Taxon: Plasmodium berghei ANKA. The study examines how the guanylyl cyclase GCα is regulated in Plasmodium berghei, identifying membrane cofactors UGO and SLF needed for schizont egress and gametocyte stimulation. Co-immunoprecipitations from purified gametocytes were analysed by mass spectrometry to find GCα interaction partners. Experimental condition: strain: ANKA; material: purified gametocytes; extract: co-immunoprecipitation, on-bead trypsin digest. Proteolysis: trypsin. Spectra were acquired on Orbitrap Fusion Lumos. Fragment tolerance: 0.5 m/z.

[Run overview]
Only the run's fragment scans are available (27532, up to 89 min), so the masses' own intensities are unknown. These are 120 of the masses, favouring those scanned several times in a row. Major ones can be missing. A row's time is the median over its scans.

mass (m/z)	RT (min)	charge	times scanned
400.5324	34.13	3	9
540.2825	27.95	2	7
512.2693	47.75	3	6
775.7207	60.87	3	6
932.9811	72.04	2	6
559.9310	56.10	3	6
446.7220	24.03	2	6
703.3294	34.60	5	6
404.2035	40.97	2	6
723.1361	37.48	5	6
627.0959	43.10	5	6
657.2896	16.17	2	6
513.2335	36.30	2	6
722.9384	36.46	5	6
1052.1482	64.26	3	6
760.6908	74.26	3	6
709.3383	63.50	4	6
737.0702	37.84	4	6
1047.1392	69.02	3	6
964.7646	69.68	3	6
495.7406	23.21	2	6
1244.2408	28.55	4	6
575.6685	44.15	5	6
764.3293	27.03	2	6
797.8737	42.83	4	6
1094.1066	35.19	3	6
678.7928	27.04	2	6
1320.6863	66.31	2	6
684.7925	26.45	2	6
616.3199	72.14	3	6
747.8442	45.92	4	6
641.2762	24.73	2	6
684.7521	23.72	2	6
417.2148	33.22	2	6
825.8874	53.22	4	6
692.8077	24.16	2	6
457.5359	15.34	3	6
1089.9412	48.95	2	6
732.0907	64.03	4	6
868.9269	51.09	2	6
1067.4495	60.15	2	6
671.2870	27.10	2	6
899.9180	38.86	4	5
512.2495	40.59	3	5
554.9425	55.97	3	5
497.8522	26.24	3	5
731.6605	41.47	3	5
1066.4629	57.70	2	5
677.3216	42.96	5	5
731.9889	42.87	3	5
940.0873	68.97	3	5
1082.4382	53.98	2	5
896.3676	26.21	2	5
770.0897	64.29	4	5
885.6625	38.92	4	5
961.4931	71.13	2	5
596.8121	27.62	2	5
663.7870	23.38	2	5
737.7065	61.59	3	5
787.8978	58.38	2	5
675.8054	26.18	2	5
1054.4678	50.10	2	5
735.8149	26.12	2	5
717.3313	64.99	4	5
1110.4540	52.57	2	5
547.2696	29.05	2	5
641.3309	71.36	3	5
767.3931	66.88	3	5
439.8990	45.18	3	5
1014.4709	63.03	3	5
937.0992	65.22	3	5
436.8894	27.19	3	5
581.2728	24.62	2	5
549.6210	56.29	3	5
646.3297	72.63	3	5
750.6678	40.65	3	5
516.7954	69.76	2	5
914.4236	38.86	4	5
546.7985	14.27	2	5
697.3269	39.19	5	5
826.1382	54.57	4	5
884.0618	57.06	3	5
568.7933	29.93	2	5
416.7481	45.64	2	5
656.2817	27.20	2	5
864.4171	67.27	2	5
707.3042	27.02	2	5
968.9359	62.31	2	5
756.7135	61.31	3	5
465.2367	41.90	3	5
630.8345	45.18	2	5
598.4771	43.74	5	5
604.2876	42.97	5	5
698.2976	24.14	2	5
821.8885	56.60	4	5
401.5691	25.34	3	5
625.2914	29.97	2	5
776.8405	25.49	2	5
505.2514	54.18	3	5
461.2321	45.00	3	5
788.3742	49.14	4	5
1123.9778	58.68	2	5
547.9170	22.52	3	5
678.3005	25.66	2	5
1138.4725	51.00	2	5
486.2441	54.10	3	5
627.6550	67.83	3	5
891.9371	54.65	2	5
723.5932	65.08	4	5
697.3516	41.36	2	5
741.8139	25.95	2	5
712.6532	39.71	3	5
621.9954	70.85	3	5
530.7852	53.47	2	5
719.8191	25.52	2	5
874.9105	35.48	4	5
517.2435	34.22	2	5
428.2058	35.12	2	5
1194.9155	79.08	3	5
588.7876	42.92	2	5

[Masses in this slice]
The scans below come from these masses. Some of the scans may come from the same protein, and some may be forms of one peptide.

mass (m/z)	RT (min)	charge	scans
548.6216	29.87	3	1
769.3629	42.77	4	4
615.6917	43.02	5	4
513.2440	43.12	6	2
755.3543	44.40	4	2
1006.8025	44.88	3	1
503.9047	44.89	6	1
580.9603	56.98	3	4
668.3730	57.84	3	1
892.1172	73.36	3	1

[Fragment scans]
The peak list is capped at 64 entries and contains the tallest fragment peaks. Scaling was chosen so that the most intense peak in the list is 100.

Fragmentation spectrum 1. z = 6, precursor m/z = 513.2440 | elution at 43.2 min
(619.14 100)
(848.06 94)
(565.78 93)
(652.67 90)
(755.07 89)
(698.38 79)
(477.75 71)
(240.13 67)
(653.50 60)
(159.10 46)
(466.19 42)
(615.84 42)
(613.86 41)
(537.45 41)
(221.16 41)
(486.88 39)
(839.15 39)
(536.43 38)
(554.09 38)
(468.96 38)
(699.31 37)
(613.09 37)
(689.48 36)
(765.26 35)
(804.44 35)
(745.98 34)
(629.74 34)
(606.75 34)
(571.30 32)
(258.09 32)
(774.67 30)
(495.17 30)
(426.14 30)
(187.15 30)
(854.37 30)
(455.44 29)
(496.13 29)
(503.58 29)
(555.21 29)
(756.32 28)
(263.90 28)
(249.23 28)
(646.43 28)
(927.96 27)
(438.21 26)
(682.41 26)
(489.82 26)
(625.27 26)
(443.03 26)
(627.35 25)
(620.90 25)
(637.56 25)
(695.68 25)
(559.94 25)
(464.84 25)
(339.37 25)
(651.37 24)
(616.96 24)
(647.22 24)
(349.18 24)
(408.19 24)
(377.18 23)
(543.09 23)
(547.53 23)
Best match: EKWQQGNTFTC(cam)SVLHEGLH(cam)NHHTEK
Estimated confidence: 25%
Close rivals: EKWQQGNTFTC(cam)SVLHE(cam)GLHNHHTEK (20%); EKWQQGNTFTC(cam)SVLH(cam)EGLHNHHTEK (10%); EKWQQGNTFTC(cam)SVLHEGLHNHH(cam)TEK (5%); none of these (40%)
Localization is not certain.
Assigned peaks, taking the likeliest candidate:
ion	m/z
immonium W	159.10
b2	258.09
y3	377.18
b3-H2O	426.14
b8^2	486.88
y15^3	619.14
y5	651.37
b5-H2O	682.41
y12^2	755.07
y6	765.26
y13^2	804.44
y14^2	848.06
b7-NH3 or b21^3	854.37
y15^2	927.96

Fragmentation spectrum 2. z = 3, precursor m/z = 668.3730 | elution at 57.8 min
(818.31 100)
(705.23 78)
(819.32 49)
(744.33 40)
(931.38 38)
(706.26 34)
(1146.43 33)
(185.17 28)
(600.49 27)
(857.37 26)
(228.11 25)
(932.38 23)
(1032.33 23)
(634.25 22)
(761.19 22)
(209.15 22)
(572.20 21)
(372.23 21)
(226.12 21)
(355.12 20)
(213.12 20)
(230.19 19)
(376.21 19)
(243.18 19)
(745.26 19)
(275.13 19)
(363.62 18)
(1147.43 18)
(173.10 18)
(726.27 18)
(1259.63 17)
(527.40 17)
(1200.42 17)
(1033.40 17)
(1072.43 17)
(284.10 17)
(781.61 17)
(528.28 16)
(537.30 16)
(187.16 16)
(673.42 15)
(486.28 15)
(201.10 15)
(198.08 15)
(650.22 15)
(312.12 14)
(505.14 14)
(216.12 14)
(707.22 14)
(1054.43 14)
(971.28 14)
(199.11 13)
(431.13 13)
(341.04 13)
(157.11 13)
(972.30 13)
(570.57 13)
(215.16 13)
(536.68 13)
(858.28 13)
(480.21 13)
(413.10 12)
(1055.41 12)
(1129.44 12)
Best match: NKETVTALNTLIAEETKK
Estimated confidence: 99%
Close rivals: none in contention
Assigned peaks:
ion	m/z
b2-NH3	226.12
b2	243.18
y2	275.13
b3-NH3	355.12
b3	372.23
y3	376.21
b9^2	486.28
y4	505.14
b10^2	536.68
b5	572.20
y5	634.25
b12^2	650.22
b6	673.42
y6	705.23
y6 isotope	706.26
b7-H2O	726.27
b7	744.33
b7 isotope	745.26
y7	818.31
y7 isotope	819.32
b8	857.37
b8 isotope	858.28
y8	931.38
y8 isotope	932.38
b9	971.28
y9	1032.33
y9 isotope	1033.40
b10-H2O	1054.43
b10	1072.43
y10	1146.43
y10 isotope	1147.43
y11	1259.63

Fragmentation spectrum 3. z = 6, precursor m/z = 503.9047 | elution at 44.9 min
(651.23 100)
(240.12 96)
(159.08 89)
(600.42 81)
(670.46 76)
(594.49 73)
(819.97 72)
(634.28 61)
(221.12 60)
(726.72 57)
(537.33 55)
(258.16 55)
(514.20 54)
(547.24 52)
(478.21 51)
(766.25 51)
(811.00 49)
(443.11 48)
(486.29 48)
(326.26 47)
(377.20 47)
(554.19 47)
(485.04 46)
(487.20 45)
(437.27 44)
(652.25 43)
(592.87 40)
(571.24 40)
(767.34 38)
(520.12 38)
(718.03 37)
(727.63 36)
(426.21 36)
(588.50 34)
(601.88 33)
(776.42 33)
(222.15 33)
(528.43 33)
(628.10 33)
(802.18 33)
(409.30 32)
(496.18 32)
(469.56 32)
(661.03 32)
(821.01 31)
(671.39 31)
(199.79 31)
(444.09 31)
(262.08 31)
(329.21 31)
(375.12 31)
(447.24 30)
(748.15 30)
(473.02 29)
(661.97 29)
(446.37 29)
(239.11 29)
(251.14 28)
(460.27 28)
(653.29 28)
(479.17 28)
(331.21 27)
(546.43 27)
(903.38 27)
Best match: EKWQQGNTFTC(cam)SVLHEGLHN(deam)HHTEK
Estimated confidence: 95%
Close rivals: none in contention
Assigned peaks:
ion	m/z
immonium W	159.08
b2	258.16
y3	377.20
y4	514.20
y5	651.23
y5 isotope	652.25
y12^2	726.72
y6	766.25
y13^2	776.42
y14^2	819.97
y7	903.38

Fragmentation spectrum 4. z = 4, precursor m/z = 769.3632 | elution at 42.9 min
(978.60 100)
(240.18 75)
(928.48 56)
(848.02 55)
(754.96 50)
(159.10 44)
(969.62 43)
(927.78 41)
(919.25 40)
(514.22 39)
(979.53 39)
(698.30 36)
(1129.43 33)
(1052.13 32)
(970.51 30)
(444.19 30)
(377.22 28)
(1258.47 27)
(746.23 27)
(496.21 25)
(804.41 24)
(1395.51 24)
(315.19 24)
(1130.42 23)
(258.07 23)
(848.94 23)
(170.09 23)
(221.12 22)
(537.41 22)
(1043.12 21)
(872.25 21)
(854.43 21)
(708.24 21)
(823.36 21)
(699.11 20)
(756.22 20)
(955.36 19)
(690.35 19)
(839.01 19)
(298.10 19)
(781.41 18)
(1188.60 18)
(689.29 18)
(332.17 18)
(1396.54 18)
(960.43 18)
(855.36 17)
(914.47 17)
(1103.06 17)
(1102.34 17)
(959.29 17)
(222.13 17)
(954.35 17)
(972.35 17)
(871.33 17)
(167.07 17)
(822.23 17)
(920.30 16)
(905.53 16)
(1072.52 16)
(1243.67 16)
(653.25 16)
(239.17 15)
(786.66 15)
Compared with scan 3, the neutral mass is about 56.04 Da heavier. Recurring here: that scan's y3 and y4. Shifted by that mass, divided by the ion's charge: scan 3's y6 to 822.23, y7 to 959.29, y12^2 to 754.96, y14^2 to 848.02.
Best match: EKWQQGNTFTC(cam)SVLHEGLHNH(cam)HTEK
Estimated confidence: 65%
Close rivals: none of these (35%)
Assigned peaks:
ion	m/z
immonium W	159.10
b2 or y2-H2O	258.07
y3	377.22
b3	444.19
y4-H2O	496.21
y4	514.22
y5-H2O	690.35
y11^2	698.30
y5	708.24
y12^2	754.96
y13^2 or y6-H2O	804.41
y6	822.23
y14-H2O^2	839.01
y14^2	848.02
b21^3 or b7-NH3	854.43
b7	871.33
y15^2	927.78
b8-H2O	954.35
b8-NH3	955.36
y7	959.29
b8	972.35
y16^2	978.60
y17-H2O^2	1043.12
y17^2	1052.13
y8	1072.52
y18^2 or b9-NH3	1102.34
y9	1129.43
y9 isotope	1130.42
y10	1258.47
y11	1395.51
y11 isotope	1396.54

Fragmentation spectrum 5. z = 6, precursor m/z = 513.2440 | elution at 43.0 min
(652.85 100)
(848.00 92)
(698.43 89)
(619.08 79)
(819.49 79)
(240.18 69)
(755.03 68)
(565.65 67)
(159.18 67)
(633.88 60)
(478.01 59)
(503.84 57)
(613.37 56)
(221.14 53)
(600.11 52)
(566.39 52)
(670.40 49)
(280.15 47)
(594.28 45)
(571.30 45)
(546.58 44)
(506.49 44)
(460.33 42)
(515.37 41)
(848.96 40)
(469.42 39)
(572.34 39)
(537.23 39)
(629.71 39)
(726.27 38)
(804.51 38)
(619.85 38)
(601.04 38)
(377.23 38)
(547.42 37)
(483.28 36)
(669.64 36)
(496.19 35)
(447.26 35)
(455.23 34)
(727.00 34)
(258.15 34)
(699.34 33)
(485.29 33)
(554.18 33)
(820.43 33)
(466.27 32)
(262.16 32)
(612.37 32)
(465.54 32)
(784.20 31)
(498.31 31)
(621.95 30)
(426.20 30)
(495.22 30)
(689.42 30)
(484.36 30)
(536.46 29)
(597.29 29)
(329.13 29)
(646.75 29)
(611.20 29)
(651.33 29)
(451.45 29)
Best match: EKWQQGNTFTC(cam)SVLHE(cam)GLHNHHTEK
Estimated confidence: 20%
Close rivals: EKWQQGNTFTC(cam)SVLH(cam)EGLHNHHTEK (20%); EKWQQGNTFTC(cam)SVLHEGLH(cam)NHHTEK (15%); EKWQQGNTFTC(cam)SVLHEGLHNHH(cam)TEK (5%); none of these (40%)
Localization is not certain.
Assigned peaks, taking the likeliest candidate:
ion	m/z
immonium W	159.18
b2	258.15
y3	377.23
b3-H2O	426.20
b10^2	611.20
y16-H2O^3	646.75
y5	651.33
y12^2	755.03
y13^2	804.51
y14^2	848.00

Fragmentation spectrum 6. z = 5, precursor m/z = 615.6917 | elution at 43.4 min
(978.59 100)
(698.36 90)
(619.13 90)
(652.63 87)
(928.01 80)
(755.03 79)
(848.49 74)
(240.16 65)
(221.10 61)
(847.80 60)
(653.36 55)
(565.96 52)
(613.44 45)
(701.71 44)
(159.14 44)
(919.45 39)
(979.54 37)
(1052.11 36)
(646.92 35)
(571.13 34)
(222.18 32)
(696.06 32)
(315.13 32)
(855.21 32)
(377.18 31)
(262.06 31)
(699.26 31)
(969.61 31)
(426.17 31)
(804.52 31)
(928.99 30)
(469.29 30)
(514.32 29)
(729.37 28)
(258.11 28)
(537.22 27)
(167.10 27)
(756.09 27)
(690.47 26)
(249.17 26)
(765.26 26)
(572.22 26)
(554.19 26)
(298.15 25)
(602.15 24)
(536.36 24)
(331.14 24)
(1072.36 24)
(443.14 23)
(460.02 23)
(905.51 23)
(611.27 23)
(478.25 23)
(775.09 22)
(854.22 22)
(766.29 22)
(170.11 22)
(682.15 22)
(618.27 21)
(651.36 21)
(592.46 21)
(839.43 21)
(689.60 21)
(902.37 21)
Best match: EKWQQGNTFTC(cam)SVLH(cam)EGLHNHHTEK
Estimated confidence: 40%
Close rivals: EKWQQGNTFTC(cam)SVLHE(cam)GLHNHHTEK (30%); none of these (30%)
Localization is not certain.
Assigned peaks, taking the likeliest candidate:
ion	m/z
immonium W	159.14
b2-H2O	240.16
b2 or y2-H2O	258.11
y3	377.18
y4	514.32
b4-H2O	554.19
y14^3	565.96
y15^3	619.13
y5	651.36
y11^2	698.36
y17^3	701.71
a6 or y18-H2O^3	729.37
y12^2	755.03
y6	765.26
b13-H2O^2	775.09
y13^2	804.52
y14^2	847.80
y7	902.37
y15^2	928.01
y16^2	978.59
y17^2	1052.11
y9	1072.36

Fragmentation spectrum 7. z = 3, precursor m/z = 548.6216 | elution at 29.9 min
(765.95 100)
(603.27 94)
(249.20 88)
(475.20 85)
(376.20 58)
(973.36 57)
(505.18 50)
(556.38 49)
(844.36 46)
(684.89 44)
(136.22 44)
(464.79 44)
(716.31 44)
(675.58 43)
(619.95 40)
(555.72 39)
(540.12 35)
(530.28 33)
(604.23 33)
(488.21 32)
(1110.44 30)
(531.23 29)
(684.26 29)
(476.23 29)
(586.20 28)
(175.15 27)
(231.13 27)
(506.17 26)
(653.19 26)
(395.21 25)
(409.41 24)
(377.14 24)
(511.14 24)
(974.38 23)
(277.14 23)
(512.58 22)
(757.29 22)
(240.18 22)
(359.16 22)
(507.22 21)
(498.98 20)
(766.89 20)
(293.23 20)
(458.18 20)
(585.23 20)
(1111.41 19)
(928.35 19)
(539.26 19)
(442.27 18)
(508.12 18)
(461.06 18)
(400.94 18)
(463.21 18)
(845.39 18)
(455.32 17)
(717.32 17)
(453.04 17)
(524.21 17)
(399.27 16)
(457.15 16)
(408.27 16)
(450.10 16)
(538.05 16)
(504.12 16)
Best match: LYEKHEQIQVSNR
Estimated confidence: 99%
Close rivals: none in contention
Assigned peaks:
ion	m/z
y1	175.15
a2	249.20
b2	277.14
y6^2 or y3-NH3	359.16
y3	376.20
b6^2	400.94
y4-H2O	457.15
y4-NH3	458.18
b7^2	464.79
y4	475.20
y4 isotope	476.23
y12^3	511.14
y9^2	555.72
b9^2 or y5-H2O	585.23
y5-NH3	586.20
y5	603.27
y5 isotope	604.23
y10^2	619.95
b5-H2O	653.19
y11^2	684.26
y6	716.31
y6 isotope	717.32
y12^2	765.95
y7	844.36
y7 isotope	845.39
b7	928.35
y8	973.36
y8 isotope	974.38
y9	1110.44
y9 isotope	1111.41

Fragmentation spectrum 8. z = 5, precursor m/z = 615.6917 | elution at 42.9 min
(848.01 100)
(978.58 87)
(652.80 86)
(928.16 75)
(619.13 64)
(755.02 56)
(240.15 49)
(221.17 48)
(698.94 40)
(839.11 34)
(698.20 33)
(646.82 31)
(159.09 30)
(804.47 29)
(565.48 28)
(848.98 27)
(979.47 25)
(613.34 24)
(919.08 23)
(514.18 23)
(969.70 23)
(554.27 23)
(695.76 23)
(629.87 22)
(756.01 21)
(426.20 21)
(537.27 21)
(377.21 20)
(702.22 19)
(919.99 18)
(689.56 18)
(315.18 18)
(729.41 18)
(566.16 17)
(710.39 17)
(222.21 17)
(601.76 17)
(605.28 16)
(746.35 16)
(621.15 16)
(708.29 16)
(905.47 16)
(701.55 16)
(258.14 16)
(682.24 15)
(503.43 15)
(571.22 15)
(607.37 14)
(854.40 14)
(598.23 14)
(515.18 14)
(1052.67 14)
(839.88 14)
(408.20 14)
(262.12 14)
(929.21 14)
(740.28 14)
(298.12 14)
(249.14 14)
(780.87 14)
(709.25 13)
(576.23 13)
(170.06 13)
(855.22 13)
Best match: EKWQQGNTFTC(cam)SVLHEGLHNHH(cam)TEK
Estimated confidence: 25%
Close rivals: EKWQQGNTFTC(cam)SVLHEGLHNH(cam)HTEK (25%); EKWQQGNTFTC(cam)SVLHEGLHNHHTE(cam)K (10%); EKWQQGNTFTC(cam)SVLHEGLH(cam)NHHTEK (5%); none of these (35%)
Localization is not certain.
Assigned peaks, taking the likeliest candidate:
ion	m/z
immonium W	159.09
b2-H2O	240.15
b2	258.14
y3	377.21
b3-H2O	426.20
b4-H2O or y4-NH3	554.27
y4	571.22
y15^3	619.13
y10^2	629.87
y16^3	652.80
y5	708.29
b6-NH3	740.28
y12^2	755.02
y13^2 or y6-H2O	804.47
y14^2	848.01
b7-NH3	854.40
y15^2	928.16
y16^2	978.58

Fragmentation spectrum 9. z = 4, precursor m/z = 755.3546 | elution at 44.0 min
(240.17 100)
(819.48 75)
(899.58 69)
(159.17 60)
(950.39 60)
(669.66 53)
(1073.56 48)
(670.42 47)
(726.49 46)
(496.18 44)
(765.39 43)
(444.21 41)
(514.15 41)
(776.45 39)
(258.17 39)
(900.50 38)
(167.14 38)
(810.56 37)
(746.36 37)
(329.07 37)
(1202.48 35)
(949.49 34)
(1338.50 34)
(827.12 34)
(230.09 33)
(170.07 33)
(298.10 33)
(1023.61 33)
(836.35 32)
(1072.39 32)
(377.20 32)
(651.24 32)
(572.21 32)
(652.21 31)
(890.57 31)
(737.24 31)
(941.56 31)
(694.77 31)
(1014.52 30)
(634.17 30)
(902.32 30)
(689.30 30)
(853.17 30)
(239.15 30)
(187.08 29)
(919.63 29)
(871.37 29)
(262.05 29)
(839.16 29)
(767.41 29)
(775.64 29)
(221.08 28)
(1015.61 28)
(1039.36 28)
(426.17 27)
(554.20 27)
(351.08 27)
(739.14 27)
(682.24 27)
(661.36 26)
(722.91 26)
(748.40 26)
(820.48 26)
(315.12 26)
Best match: EKWQQGNTFTC(cam)SVLHEGLHNHHTEK selected as M+1
Estimated confidence: 35%
Close rivals: EKWQQGN(deam)TFTC(cam)SVLHEGLHNHHTEK (25%); EKWQQ(deam)GNTFTC(cam)SVLHEGLHNHHTEK (5%); none of these (35%)
Assigned peaks, taking the likeliest candidate:
ion	m/z
immonium W	159.17
a2	230.09
b2	258.17
b5^2	351.08
y3	377.20
b3-H2O	426.17
b3	444.21
y4	514.15
b4-H2O	554.20
b4	572.21
y5	651.24
y12^2	726.49
y6-NH3 or y19-H2O^3	748.40
y6	765.39
y13^2 or b13-NH3^2	775.64
y14^2	819.48
b7	871.37
y15^2	899.58
y7	902.32
y16^2	950.39
y17^2	1023.61
y9	1072.39
y11	1338.50

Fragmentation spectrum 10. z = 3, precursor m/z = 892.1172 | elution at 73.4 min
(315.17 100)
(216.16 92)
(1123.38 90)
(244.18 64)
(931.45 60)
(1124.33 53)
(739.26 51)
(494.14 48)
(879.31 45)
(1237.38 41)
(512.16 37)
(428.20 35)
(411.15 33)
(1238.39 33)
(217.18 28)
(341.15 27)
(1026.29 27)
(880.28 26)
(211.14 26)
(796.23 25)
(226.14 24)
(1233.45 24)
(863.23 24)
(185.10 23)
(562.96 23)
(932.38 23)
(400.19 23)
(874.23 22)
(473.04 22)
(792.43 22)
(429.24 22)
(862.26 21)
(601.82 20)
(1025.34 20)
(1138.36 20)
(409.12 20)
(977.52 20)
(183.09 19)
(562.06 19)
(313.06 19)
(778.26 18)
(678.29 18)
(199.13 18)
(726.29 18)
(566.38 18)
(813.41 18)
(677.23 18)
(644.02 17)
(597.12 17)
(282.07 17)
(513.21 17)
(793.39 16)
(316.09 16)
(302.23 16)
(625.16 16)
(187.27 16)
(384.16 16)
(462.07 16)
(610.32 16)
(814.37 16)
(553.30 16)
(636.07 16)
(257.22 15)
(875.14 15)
Best match: SQVIINASPPSETINPFSDNTFAPK
Estimated confidence: 99%
Close rivals: none in contention
Assigned peaks:
ion	m/z
b2	216.16
y2-H2O	226.14
y2	244.18
y5^2	282.07
y3	315.17
a4	400.19
b4-NH3	411.15
b4	428.20
y4	462.07
y6	677.23
b7 or y13^2	726.29
y7	792.43
b8	813.41
y8-NH3	862.26
y8	879.31
y8 isotope	880.28
y17^2	931.45
y9	1026.29
y10	1123.38
y10 isotope	1124.33
y11	1237.38
y11 isotope	1238.39

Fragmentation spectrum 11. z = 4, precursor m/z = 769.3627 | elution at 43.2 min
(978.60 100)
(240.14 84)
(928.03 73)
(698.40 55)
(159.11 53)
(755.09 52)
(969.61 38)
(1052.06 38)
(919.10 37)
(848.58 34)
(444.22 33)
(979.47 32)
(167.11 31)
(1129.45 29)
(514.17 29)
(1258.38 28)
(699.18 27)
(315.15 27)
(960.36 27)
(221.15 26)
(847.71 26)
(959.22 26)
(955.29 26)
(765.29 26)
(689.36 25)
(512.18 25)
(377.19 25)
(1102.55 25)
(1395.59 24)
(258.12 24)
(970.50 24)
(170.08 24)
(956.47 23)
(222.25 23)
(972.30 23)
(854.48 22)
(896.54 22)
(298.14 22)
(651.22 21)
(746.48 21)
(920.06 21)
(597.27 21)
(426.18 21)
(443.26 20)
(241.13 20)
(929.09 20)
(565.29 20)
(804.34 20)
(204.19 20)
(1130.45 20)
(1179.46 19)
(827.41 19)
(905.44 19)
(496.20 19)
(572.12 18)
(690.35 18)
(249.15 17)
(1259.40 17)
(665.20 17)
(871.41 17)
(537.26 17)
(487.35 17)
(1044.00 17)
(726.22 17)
Against scan 3, the neutral mass is about 56.04 Da heavier. Recurring here: that scan's y3, y4 and y5. Shifted by that mass, divided by the ion's charge: that scan's y7 to 959.22, y12^2 to 755.09, y13^2 to 804.34, y14^2 to 847.71.
Best match: EKWQQGNTFTC(cam)SVLHEGLH(cam)NHHTEK
Estimated confidence: 70%
Close rivals: none of these (30%)
Assigned peaks:
ion	m/z
immonium W	159.11
b2-H2O	240.14
y3	377.19
b3-H2O	426.18
b3	444.22
y4-H2O	496.20
y4	514.17
y9^2	565.29
b4	572.12
y5	651.22
y11^2	698.40
y12^2	755.09
y6	765.29
y13^2	804.34
y14^2	847.71
b7	871.41
y15^2	928.03
b8-NH3	955.29
y7	959.22
y16-H2O^2	969.61
b8	972.30
y16^2	978.60
y17^2	1052.06
y18^2	1102.55
y9	1129.45
y9 isotope	1130.45
y10	1258.38
y10 isotope	1259.40
y11	1395.59

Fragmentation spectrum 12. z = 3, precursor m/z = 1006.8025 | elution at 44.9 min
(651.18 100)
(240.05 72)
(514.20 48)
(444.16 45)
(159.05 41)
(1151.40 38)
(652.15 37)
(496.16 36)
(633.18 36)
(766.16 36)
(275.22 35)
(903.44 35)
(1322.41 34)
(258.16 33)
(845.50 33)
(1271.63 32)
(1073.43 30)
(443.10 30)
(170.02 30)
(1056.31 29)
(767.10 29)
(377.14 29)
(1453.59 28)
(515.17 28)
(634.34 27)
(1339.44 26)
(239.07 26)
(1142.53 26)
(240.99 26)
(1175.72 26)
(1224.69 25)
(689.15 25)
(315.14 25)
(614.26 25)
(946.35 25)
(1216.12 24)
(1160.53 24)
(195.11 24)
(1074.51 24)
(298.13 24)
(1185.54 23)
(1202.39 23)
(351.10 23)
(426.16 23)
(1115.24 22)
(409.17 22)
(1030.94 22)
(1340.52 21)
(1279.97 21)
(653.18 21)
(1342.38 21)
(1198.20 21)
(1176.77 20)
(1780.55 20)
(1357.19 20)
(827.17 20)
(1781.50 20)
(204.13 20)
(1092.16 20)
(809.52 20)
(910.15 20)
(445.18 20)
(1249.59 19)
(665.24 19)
Same neutral mass as scan 3, in a different charge state and at about the same time. The peaks in common include scan 3's b2, y3, y4, y5, y6 and y7.
Best match: EKWQQGNTFTC(cam)SVLHEGLHN(deam)HHTEK
Estimated confidence: 98%
Close rivals: none in contention
Assigned peaks:
ion	m/z
immonium W	159.05
b2-H2O	240.05
b2	258.16
b5^2	351.10
y3	377.14
b3-H2O	426.16
b3	444.16
y4-H2O	496.16
y4	514.20
y5	651.18
y5 isotope	652.15
y6	766.16
y7	903.44
y9	1073.43
y20^2	1160.53
b20-H2O^2	1175.72
y10-NH3	1185.54
y10	1202.39
y11	1339.44
y11 isotope	1340.52

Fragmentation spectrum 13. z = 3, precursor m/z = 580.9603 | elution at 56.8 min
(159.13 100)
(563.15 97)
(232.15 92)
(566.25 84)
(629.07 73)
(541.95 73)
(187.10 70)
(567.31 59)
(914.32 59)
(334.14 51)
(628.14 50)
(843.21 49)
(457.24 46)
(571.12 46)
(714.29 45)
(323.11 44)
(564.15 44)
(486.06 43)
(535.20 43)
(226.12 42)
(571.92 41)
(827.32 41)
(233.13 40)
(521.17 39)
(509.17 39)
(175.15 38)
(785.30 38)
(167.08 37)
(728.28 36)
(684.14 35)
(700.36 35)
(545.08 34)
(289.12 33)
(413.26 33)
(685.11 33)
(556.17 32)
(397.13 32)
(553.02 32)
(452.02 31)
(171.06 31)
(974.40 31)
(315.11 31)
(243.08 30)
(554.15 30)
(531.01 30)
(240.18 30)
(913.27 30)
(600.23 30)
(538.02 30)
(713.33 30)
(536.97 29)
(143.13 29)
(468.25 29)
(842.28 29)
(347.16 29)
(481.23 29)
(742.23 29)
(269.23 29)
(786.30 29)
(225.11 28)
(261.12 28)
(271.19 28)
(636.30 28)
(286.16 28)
Best match: EENPQ(deam)NNEIIEGIIK
Estimated confidence: 15%
Close rivals: EENPQN(deam)NEIIEGIIK (15%); EENPQNN(deam)EIIEGIIK (10%); EEN(deam)PQNNEIIEGIIK (10%); none of these (50%)
Localization is not certain.
Assigned peaks, taking the likeliest candidate:
ion	m/z
b9^2	535.20
y11^2	636.30
b6	713.33
y13^2	742.23
b7	827.32

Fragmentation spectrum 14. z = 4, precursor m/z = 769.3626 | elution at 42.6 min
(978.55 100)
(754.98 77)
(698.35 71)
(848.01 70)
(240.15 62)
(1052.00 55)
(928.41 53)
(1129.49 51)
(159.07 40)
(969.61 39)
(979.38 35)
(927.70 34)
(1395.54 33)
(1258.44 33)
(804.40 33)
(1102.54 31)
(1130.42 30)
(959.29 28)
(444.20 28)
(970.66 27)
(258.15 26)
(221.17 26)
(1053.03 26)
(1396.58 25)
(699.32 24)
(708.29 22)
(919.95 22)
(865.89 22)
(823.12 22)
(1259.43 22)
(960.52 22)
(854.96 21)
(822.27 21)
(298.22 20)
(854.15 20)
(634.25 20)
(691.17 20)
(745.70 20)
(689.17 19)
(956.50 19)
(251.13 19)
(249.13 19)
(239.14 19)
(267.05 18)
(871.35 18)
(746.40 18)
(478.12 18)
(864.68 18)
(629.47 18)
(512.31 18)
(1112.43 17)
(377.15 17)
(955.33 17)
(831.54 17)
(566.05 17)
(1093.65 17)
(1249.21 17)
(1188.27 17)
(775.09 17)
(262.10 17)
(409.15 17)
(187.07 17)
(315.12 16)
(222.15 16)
Best match: EKWQQGNTFTC(cam)SVLHEGLHNH(cam)HTEK
Estimated confidence: 25%
Close rivals: EKWQQGNTFTC(cam)SVLHEGLHNHH(cam)TEK (25%); EKWQQGNTFTC(cam)SVLHEGLHNHHTEK(cam) (15%); EKWQQGNTFTC(cam)SVLHEGLHNHHTE(cam)K (10%); none of these (25%)
Localization is not certain.
Assigned peaks, taking the likeliest candidate:
ion	m/z
immonium W	159.07
b2-H2O	240.15
b2 or y2-H2O	258.15
y3	377.15
b3	444.20
y5-NH3 or b11^2	691.17
y11^2	698.35
y5	708.29
y12^2	754.98
y13^2	804.40
y6	822.27
b14-H2O^2	831.54
y14^2	848.01
b7	871.35
y15^2	928.41
b8-NH3	955.33
y7	959.29
y16^2	978.55
y17^2	1052.00
y18-H2O^2	1093.65
y18^2	1102.54
y9-NH3	1112.43
y9	1129.49
y9 isotope	1130.42
y20^2	1188.27
y10	1258.44
y10 isotope	1259.43
y11	1395.54
y11 isotope	1396.58

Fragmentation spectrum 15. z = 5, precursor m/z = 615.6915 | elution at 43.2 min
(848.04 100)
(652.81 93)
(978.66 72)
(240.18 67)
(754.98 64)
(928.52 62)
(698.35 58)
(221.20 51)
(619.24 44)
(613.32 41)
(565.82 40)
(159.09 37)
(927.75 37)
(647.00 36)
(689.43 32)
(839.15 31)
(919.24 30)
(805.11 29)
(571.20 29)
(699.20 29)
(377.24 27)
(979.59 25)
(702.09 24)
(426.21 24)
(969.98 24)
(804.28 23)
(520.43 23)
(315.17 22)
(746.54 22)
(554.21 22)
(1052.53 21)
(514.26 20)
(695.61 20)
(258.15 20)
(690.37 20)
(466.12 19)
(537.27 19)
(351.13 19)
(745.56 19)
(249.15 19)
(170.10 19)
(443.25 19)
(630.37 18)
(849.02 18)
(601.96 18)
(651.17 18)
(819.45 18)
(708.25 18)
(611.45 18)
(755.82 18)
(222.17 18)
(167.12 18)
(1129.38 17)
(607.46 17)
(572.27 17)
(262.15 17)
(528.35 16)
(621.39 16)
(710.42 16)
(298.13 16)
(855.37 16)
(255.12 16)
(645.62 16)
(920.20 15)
Best match: EKWQQGNTFTC(cam)SVLHEGLHNH(cam)HTEK
Estimated confidence: 20%
Close rivals: EKWQQGNTFTC(cam)SVLHEGLHNHH(cam)TEK (15%); EKWQQGNTFTC(cam)SVLHEGLH(cam)NHHTEK (15%); EKWQQGNTFTC(cam)SVLHEGLHNHHTE(cam)K (10%); none of these (40%)
Localization is not certain.
Assigned peaks, taking the likeliest candidate:
ion	m/z
immonium W	159.09
b2-H2O	240.18
b2 or y2-H2O	258.15
y3	377.24
b3-H2O	426.21
y4	514.26
b4-H2O	554.21
y15^3	619.24
y16^3	652.81
y11^2	698.35
y5	708.25
y12^2	754.98
y13^2 or y6-H2O	804.28
y14^2	848.04
y15^2	927.75
y16^2	978.66
y9	1129.38

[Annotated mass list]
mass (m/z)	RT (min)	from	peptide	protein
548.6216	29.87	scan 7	LYEKHEQIQVSNR	Merozoite surface protein 1 (A0A509ALB2)
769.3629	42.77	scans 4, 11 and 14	EKWQQGNTFTC(cam)SVLHEGLH(cam)NHHTEK (uncertain)	-
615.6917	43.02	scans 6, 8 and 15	EKWQQGNTFTC(cam)SVLH(cam)EGLHNHHTEK (only a guess)	-
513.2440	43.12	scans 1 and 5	EKWQQGNTFTC(cam)SVLHEGLH(cam)NHHTEK (only a guess)	-
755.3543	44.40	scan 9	EKWQQGNTFTC(cam)SVLHEGLHNHHTEK selected as M+1 (only a guess)	-
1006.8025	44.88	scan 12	EKWQQGNTFTC(cam)SVLHEGLHN(deam)HHTEK	-
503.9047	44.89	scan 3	EKWQQGNTFTC(cam)SVLHEGLHN(deam)HHTEK	-
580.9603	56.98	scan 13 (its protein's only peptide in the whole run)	EENPQ(deam)NNEIIEGIIK (only a guess)	Uncharacterized protein (A0A509AMD1), if the peptide is right (rests on one peptide)
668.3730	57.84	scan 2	NKETVTALNTLIAEETKK	Merozoite surface protein 1 (A0A509ALB2)
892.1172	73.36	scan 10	SQVIINASPPSETINPFSDNTFAPK	Merozoite surface protein 1 (A0A509ALB2)

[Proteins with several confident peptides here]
- Scans 2, 7 and 10: 3 peptides of Merozoite surface protein 1 (PBANKA_0831000, A0A509ALB2). These scans cover residues 49-73, 187-204 and 1164-1176 of its 1791 residues.